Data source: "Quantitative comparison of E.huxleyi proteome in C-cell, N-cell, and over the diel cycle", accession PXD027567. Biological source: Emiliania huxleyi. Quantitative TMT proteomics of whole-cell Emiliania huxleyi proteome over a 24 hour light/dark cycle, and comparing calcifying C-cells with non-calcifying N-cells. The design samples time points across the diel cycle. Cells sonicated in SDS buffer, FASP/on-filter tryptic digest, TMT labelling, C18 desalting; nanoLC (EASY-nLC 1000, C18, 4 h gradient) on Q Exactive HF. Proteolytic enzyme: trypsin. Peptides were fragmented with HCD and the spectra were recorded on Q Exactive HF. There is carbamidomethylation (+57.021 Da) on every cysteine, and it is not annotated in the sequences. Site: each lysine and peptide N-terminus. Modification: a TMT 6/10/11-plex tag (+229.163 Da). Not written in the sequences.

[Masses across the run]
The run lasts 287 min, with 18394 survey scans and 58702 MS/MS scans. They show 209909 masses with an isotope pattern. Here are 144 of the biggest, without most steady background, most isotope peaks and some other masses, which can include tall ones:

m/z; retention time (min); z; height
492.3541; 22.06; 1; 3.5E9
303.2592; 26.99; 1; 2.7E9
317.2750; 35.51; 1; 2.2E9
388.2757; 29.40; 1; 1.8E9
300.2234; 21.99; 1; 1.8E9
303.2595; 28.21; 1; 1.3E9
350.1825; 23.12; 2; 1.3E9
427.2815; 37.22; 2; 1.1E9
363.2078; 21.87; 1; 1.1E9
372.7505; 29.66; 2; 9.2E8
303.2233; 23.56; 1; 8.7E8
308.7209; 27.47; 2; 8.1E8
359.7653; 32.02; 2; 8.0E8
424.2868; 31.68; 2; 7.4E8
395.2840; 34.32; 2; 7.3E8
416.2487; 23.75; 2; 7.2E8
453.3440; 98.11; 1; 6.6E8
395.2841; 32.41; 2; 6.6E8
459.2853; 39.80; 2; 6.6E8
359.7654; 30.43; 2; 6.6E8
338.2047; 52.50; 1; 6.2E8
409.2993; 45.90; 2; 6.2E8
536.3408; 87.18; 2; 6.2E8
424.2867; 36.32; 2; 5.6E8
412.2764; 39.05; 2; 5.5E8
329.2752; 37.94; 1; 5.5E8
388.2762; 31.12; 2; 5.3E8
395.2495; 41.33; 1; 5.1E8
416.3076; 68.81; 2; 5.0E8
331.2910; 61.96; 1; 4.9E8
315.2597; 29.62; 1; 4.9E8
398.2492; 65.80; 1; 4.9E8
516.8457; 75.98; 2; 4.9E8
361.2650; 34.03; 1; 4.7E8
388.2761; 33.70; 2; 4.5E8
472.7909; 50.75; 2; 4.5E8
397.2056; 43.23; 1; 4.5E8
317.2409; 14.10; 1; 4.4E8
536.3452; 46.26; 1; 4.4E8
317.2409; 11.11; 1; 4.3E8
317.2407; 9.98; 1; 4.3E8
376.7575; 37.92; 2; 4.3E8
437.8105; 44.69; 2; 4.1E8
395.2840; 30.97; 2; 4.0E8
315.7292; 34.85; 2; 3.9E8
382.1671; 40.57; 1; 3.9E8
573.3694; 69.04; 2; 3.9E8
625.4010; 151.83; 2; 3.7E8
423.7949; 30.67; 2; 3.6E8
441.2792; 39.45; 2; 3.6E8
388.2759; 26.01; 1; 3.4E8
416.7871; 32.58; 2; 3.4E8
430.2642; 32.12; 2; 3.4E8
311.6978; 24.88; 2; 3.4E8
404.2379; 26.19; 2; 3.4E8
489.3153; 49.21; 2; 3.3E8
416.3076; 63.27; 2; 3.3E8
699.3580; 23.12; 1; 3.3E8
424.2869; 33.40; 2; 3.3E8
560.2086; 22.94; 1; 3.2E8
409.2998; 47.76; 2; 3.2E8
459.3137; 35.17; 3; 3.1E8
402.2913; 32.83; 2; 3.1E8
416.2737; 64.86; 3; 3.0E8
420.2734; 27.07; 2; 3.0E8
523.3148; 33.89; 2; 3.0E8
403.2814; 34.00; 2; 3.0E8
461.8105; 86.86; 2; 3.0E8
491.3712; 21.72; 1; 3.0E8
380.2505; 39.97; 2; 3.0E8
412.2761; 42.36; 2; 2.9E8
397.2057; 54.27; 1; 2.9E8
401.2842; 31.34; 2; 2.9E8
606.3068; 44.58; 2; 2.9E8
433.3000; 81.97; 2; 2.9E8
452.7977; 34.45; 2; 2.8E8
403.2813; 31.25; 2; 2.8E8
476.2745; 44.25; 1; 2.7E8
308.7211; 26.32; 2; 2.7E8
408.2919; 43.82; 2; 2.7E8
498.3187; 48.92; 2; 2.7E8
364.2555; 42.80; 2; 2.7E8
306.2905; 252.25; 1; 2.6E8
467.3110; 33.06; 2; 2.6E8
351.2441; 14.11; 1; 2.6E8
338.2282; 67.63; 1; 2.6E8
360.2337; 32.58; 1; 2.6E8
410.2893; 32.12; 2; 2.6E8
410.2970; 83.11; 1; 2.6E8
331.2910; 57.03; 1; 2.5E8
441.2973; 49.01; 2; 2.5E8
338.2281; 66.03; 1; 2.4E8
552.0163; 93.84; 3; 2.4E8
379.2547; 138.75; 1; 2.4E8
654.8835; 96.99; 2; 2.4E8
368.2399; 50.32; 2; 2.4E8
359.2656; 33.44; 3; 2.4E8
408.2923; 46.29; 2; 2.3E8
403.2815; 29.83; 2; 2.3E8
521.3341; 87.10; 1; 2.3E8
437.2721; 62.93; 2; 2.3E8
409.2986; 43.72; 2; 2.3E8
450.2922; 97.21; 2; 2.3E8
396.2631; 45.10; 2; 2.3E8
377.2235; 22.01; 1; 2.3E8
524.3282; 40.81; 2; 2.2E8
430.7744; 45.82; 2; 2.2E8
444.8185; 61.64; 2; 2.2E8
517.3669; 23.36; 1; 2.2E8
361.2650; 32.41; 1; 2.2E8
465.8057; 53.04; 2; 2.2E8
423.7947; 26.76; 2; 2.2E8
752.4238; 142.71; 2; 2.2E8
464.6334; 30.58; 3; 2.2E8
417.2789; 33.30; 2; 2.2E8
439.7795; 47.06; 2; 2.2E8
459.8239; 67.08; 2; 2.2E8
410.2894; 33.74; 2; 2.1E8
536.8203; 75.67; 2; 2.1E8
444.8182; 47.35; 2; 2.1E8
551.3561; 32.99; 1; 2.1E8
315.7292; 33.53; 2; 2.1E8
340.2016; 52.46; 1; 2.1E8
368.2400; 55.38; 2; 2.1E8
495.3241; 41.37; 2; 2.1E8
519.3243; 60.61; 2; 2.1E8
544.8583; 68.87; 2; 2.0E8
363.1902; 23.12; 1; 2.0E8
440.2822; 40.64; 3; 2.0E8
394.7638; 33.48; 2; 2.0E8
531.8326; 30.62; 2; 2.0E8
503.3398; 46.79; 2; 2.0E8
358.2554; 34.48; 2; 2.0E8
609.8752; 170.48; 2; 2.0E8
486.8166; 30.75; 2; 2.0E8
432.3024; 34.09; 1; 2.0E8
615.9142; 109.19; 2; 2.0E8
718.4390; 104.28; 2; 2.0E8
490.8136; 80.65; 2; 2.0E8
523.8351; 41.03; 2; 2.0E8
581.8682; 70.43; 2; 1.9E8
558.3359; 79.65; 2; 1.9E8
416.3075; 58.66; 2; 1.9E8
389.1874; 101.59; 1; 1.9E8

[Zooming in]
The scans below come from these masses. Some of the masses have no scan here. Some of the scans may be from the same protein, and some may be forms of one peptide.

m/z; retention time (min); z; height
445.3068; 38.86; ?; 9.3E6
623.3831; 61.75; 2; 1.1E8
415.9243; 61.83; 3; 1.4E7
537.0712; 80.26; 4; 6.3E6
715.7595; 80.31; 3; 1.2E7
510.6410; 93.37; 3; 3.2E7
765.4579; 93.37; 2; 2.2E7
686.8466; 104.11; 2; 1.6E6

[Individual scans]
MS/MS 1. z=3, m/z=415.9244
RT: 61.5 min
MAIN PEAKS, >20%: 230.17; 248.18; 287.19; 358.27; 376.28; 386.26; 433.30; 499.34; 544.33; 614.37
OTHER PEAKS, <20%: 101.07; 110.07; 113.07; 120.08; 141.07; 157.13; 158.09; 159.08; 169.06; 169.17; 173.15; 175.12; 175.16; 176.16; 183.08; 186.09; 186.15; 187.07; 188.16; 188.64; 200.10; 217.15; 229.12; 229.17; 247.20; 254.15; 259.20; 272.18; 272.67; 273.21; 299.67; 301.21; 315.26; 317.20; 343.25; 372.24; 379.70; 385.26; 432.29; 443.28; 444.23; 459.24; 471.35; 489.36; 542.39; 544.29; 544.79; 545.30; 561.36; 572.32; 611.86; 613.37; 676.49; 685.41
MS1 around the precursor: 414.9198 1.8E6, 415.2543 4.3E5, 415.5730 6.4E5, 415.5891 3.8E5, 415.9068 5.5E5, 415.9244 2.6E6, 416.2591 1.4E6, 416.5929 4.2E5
Assigned peaks:
376.28 y1 +K
188.64 y1^2+
433.30 y2 +G
217.15 y2^2+
561.36 y3 +Q
287.19 b1 +G
386.26 b2 +V
499.34 b3 +L
614.37 b4 +D
685.41 b5 +A
544.33 y3-NH3
272.67 y3-NH3^2+
259.20 a1
358.27 a2
471.35 a3
158.09 int. QG-CO
159.08 int. DA-CO
186.09 int. QG
187.07 int. DA
200.10 int. AQ
229.12 int. LD
101.07 Q immonium
230.17 whole tag
Rank 1: GVLDAQGK (0.99)
Protein: Rieske domain-containing protein (EMIHUDRAFT_432789, R1BIT6)

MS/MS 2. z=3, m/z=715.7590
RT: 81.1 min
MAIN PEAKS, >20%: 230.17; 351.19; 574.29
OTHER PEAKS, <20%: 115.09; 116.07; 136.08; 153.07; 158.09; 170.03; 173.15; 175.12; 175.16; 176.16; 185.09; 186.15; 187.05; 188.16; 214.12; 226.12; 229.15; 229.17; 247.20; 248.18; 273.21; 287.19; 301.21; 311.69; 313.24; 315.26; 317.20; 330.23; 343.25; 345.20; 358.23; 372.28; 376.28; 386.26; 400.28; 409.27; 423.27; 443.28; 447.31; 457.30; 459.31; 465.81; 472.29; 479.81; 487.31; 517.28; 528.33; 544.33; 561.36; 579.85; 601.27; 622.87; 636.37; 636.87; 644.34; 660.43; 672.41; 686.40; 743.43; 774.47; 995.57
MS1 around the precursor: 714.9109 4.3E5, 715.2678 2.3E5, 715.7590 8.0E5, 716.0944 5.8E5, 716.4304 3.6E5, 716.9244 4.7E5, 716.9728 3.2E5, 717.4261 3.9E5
Assigned peaks:
376.28 y1 +K
447.31 y2 +A
561.36 y3 +N
660.43 y4 +V
774.47 y5 +N
317.20 b1 +S
423.27 b4^2+ +GNK
479.81 b5^2+ +I
544.33 b6^2+ +E
579.85 b7^2+ +A
636.87 b8^2+ +N
686.40 b9^2+ +V
743.43 b10^2+ +N
230.17 whole tag
Rank 1: SGNKIEANVNVNAK (0.99)
Protein: Rieske domain-containing protein (EMIHUDRAFT_432789, R1BIT6)

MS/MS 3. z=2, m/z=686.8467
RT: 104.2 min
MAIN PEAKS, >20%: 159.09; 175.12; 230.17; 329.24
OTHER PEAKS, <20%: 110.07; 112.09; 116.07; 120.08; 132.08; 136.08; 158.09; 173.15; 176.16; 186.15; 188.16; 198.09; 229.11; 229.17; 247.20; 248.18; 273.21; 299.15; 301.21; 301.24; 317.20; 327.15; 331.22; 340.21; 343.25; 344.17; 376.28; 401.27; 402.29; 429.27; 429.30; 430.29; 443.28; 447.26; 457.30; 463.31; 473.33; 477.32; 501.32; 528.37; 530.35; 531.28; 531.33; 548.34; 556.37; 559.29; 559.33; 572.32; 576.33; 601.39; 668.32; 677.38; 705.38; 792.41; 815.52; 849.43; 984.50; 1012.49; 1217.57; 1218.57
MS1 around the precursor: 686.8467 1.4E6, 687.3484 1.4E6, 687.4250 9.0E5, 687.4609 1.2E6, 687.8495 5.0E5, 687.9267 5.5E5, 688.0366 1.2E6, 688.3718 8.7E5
Assigned peaks:
175.12 y1 +R
668.32 y5
301.21 b1 +A
429.27 b2 +Q
576.33 b3 +F
705.38 b4 +E
792.41 b5 +S
849.43 b6 +G
1012.49 b7 +Y
158.09 y1-NH3
344.17 y2-NH3
273.21 a1
401.27 a2
548.34 a3
677.38 a4
984.50 a7
112.09 R-NH3 immonium
120.08 F immonium
136.08 Y immonium
159.09 W immonium
230.17 whole tag
Rank 1: AQFESGYWR (0.99)
Protein: Rieske domain-containing protein (EMIHUDRAFT_432789, R1BIT6)

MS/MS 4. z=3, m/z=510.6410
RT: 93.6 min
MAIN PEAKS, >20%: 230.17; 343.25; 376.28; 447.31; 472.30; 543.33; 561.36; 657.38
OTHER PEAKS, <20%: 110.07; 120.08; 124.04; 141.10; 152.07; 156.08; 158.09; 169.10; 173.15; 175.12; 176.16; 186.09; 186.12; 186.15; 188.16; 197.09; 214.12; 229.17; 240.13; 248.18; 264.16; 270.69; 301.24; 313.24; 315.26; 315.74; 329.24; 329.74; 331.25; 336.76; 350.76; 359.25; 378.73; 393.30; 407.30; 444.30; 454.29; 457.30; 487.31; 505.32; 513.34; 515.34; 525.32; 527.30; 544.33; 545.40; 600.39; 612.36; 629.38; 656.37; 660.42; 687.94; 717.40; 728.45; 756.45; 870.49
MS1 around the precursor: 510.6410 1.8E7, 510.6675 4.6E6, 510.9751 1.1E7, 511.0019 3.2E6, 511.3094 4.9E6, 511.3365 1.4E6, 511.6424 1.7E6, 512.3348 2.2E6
Relative to scan 2, this peptide measures about 615.35 Da lighter. Shared peaks include scan 2's y1, y2, y3 and y4.
Assigned peaks:
376.28 y1 +K
447.31 y2 +A
561.36 y3 +N
660.42 y4 +V
343.25 b1 +I
472.30 b2 +E
543.33 b3 +A
657.38 b4 +N
756.45 b5 +V
870.49 b6 +N
359.25 y1-NH3
544.33 y3-NH3
454.29 b2-H2O
525.32 b3-H2O
315.26 a1
444.30 a2
515.34 a3
629.38 a4
728.45 a5
158.09 int. AN-CO
186.09 int. AN
186.12 int. NV-CO
214.12 int. NV
230.17 whole tag
Rank 1: IEANVNVNAK (0.99)
Protein: Rieske domain-containing protein (EMIHUDRAFT_432789, R1BIT6)

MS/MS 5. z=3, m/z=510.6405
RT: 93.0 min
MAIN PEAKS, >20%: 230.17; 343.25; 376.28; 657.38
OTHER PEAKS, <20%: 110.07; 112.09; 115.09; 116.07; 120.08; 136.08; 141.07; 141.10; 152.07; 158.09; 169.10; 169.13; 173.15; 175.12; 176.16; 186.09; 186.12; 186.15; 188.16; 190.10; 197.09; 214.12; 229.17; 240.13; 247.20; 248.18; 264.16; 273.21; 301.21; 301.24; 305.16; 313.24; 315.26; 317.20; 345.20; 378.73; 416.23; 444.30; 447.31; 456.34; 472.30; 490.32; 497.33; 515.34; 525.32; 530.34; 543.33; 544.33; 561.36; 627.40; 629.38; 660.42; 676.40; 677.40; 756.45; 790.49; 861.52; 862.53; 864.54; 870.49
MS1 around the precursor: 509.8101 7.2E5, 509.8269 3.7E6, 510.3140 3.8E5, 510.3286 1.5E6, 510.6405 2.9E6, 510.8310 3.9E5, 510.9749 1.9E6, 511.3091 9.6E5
Same precursor as scan 4. The peaks in common include scan 4's b3, b4, b5, b6, y1, y2, y3 and y4.
Assigned peaks:
376.28 y1 +K
447.31 y2 +A
561.36 y3 +N
660.42 y4 +V
343.25 b1 +I
472.30 b2 +E
543.33 b3 +A
657.38 b4 +N
756.45 b5 +V
870.49 b6 +N
544.33 y3-NH3
525.32 b3-H2O
315.26 a1
444.30 a2
515.34 a3
629.38 a4
158.09 int. AN-CO
186.09 int. AN
186.12 int. NV-CO
214.12 int. NV
230.17 whole tag
Rank 1: IEANVNVNAK (0.99)
Protein: Rieske domain-containing protein (EMIHUDRAFT_432789, R1BIT6)

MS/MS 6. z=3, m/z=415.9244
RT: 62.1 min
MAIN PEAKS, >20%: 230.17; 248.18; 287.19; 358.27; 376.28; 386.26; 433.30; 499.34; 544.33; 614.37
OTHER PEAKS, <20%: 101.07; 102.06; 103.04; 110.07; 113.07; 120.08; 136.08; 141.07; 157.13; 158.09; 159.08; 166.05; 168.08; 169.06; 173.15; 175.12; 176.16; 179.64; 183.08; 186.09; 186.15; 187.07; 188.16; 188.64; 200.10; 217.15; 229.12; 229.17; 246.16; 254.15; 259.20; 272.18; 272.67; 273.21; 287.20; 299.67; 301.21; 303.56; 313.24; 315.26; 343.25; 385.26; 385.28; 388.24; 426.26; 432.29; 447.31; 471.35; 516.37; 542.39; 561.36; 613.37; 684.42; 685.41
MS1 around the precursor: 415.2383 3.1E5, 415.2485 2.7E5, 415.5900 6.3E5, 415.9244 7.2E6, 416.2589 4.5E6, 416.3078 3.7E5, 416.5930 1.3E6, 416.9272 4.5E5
Same precursor as scan 1. The peaks in common include scan 1's b3, b4, b5, y1, y1^2+, y2, y2^2+ and y3.
Assigned peaks:
376.28 y1 +K
188.64 y1^2+
433.30 y2 +G
217.15 y2^2+
561.36 y3 +Q
287.19 b1 +G
386.26 b2 +V
499.34 b3 +L
614.37 b4 +D
685.41 b5 +A
544.33 y3-NH3
272.67 y3-NH3^2+
259.20 a1
358.27 a2
471.35 a3
158.09 int. QG-CO
159.08 int. DA-CO
186.09 int. QG
187.07 int. DA
200.10 int. AQ
229.12 int. LD
101.07 Q immonium
230.17 whole tag
Rank 1: GVLDAQGK (0.99)
Protein: Rieske domain-containing protein (EMIHUDRAFT_432789, R1BIT6)

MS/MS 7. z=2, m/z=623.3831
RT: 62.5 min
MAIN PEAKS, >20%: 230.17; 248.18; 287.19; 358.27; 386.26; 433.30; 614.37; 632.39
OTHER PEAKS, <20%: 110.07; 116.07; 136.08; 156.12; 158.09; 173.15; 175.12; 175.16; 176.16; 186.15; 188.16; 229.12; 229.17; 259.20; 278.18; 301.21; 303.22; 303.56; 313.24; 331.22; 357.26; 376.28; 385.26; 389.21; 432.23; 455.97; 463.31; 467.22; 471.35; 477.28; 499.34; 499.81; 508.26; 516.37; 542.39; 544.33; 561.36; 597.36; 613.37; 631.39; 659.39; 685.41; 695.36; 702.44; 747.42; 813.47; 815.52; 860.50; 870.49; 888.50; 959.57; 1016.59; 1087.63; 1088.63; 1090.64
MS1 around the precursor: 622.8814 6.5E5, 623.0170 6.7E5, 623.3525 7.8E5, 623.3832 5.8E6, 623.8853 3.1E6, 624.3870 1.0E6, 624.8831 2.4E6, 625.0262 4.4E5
The same neutral mass as scan 1, at another charge. Recurring here: that scan's b1, b2, b3, b4, b5, y1, y2 and y3.
Assigned peaks:
376.28 y1 +K
433.30 y2 +G
561.36 y3 +Q
632.39 y4 +A
747.42 y5 +D
860.50 y6 +L
959.57 y7 +V
287.19 b1 +G
386.26 b2 +V
499.34 b3 +L
614.37 b4 +D
685.41 b5 +A
813.47 b6 +Q
870.49 b7 +G
544.33 y3-NH3
259.20 a1
358.27 a2
471.35 a3
229.12 int. LD
230.17 whole tag
Rank 1: GVLDAQGK (0.99)
Protein: Rieske domain-containing protein (EMIHUDRAFT_432789, R1BIT6)

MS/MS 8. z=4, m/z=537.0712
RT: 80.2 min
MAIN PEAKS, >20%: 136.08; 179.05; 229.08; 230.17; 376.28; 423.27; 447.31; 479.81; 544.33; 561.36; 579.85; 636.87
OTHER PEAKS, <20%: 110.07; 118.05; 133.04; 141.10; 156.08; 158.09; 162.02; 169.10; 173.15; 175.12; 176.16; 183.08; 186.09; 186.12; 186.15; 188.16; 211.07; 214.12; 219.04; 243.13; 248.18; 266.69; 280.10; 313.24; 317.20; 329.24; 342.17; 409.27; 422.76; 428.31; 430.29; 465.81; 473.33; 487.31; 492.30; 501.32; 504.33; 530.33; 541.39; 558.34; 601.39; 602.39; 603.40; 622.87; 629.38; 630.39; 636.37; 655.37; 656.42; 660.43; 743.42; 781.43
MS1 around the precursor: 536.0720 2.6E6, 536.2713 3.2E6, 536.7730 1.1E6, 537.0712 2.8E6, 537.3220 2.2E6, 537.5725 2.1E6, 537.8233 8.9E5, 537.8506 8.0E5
The same neutral mass as scan 2, in a different charge state. Shared peaks include scan 2's b6^2+, b7^2+, b8^2+, b10^2+, y1, y2, y3 and y4.
Assigned peaks:
376.28 y1 +K
447.31 y2 +A
561.36 y3 +N
660.43 y4 +V
317.20 b1 +S
423.27 b4^2+ +GNK
479.81 b5^2+ +I
544.33 b6^2+ +E
579.85 b7^2+ +A
636.87 b8^2+ +N
743.42 b10^2+ +VN
430.29 y2-NH3
230.17 whole tag
Rank 1: SGNKIEANVNVNAK (0.99)
Protein: Rieske domain-containing protein (EMIHUDRAFT_432789, R1BIT6)

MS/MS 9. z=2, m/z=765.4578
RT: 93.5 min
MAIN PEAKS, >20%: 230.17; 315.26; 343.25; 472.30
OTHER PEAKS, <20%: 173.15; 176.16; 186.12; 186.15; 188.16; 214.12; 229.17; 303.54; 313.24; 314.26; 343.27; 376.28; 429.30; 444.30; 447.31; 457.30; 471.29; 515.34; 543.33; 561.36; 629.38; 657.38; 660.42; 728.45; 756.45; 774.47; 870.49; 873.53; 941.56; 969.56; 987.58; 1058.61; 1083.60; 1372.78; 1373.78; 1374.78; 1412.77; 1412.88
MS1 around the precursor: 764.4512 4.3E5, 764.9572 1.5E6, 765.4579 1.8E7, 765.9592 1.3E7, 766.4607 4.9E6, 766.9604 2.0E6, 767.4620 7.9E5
Same neutral mass as scan 4, in a different charge state and at about the same time. The peaks in common include scan 4's b3, b4, b5, b6, y1, y2, y3 and y4.
Assigned peaks:
376.28 y1 +K
447.31 y2 +A
561.36 y3 +N
660.42 y4 +V
774.47 y5 +N
873.53 y6 +V
987.58 y7 +N
1058.61 y8 +A
343.25 b1 +I
472.30 b2 +E
543.33 b3 +A
657.38 b4 +N
756.45 b5 +V
870.49 b6 +N
969.56 b7 +V
1083.60 b8 +N
429.30 y2-H2O
315.26 a1
444.30 a2
515.34 a3
629.38 a4
728.45 a5
941.56 a7
186.12 int. NV-CO
214.12 int. NV
230.17 whole tag
Rank 1: IEANVNVNAK (0.99)
Protein: Rieske domain-containing protein (EMIHUDRAFT_432789, R1BIT6)

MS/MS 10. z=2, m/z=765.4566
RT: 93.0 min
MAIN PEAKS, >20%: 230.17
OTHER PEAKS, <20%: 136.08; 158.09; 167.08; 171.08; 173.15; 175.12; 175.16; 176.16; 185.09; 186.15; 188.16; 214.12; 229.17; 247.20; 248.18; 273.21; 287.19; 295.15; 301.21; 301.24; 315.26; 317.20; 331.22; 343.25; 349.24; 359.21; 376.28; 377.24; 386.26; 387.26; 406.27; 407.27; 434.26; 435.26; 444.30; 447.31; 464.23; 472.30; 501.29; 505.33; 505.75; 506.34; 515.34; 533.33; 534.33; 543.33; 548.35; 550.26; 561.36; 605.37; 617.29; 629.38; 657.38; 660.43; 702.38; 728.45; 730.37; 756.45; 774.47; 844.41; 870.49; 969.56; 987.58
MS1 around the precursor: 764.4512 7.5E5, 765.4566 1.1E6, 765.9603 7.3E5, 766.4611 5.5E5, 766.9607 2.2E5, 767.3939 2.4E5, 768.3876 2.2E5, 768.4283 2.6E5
The same neutral mass as scan 5, in a different charge state and at about the same time. Recurring here: scan 5's b3, b4, b5, b6, y1, y2, y3 and y4.
Assigned peaks:
376.28 y1 +K
447.31 y2 +A
561.36 y3 +N
660.43 y4 +V
774.47 y5 +N
987.58 y7 +NV
343.25 b1 +I
472.30 b2 +E
543.33 b3 +A
657.38 b4 +N
756.45 b5 +V
870.49 b6 +N
969.56 b7 +V
315.26 a1
444.30 a2
515.34 a3
629.38 a4
728.45 a5
230.17 whole tag
Rank 1: IEANVNVNAK (0.99)
Protein: Rieske domain-containing protein (EMIHUDRAFT_432789, R1BIT6)

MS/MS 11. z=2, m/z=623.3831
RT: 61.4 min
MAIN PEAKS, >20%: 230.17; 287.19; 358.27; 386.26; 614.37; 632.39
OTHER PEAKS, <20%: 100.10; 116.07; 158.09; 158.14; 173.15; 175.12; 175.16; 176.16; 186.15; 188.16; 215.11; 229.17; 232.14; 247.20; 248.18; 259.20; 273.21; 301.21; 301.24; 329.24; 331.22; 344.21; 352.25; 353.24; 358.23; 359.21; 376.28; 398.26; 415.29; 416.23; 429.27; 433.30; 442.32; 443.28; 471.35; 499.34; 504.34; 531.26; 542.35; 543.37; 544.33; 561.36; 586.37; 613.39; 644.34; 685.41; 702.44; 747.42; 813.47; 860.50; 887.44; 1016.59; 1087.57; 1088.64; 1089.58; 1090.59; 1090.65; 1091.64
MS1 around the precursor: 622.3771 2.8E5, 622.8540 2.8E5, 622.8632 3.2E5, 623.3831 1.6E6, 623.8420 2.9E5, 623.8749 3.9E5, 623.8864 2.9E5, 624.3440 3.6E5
The same precursor as scan 7. Recurring here: scan 7's b5, b6, y1, y2, y3, y4, y5 and y6.
Assigned peaks:
376.28 y1 +K
433.30 y2 +G
561.36 y3 +Q
632.39 y4 +A
747.42 y5 +D
860.50 y6 +L
287.19 b1 +G
386.26 b2 +V
499.34 b3 +L
614.37 b4 +D
685.41 b5 +A
813.47 b6 +Q
415.29 y2-H2O
544.33 y3-NH3
259.20 a1
358.27 a2
471.35 a3
230.17 whole tag
Rank 1: GVLDAQGK (0.99)
Protein: Rieske domain-containing protein (EMIHUDRAFT_432789, R1BIT6)

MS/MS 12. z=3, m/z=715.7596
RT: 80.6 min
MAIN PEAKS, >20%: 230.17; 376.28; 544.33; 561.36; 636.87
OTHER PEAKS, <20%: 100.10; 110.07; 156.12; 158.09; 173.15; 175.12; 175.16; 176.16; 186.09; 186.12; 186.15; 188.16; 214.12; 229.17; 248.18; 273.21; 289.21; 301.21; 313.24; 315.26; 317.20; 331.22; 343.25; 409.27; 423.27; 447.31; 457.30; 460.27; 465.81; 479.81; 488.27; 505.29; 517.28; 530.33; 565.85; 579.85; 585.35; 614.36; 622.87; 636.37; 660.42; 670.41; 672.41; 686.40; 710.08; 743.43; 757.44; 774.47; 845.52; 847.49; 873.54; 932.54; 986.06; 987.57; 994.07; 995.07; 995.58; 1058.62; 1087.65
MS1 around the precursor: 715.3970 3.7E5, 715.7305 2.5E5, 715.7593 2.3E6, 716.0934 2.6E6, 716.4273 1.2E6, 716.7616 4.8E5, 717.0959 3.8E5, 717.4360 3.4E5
The same neutral mass as scan 8, in a different charge state and at about the same time. Recurring here: scan 8's b6^2+, b7^2+, b8^2+, b10^2+, y1, y2, y3 and y4.
Assigned peaks:
376.28 y1 +K
447.31 y2 +A
561.36 y3 +N
660.42 y4 +V
774.47 y5 +N
873.54 y6 +V
987.57 y7 +N
1058.62 y8 +A
317.20 b1 +S
488.27 b3 +GN
845.52 b4 +K
423.27 b4^2+
479.81 b5^2+ +I
1087.65 b6 +E
544.33 b6^2+
579.85 b7^2+ +A
636.87 b8^2+ +N
686.40 b9^2+ +V
743.43 b10^2+ +N
757.44 y5-NH3
289.21 a1
460.27 a3
710.08 prec-NH3^3+
158.09 int. AN-CO
186.09 int. AN
186.12 int. NV-CO
214.12 int. NV
230.17 whole tag
Rank 1: SGNKIEANVNVNAK (0.99)
Protein: Rieske domain-containing protein (EMIHUDRAFT_432789, R1BIT6)

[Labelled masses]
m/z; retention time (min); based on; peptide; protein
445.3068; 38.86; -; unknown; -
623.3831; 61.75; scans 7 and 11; GVLDAQGK; Rieske domain-containing protein (R1BIT6)
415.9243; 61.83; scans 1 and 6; GVLDAQGK; Rieske domain-containing protein (R1BIT6)
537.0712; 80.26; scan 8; SGNKIEANVNVNAK; Rieske domain-containing protein (R1BIT6)
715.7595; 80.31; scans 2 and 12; SGNKIEANVNVNAK; Rieske domain-containing protein (R1BIT6)
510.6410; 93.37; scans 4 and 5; IEANVNVNAK; Rieske domain-containing protein (R1BIT6)
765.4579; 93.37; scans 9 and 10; IEANVNVNAK; Rieske domain-containing protein (R1BIT6)
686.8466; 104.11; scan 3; AQFESGYWR; Rieske domain-containing protein (R1BIT6)

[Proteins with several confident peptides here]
- Scans 1, 2, 3, 4, 5, 6, 7, 8, 9, 10, 11 and 12: 4 peptides of Rieske domain-containing protein (EMIHUDRAFT_432789, R1BIT6). These scans cover residues 154-184 of its 190 residues.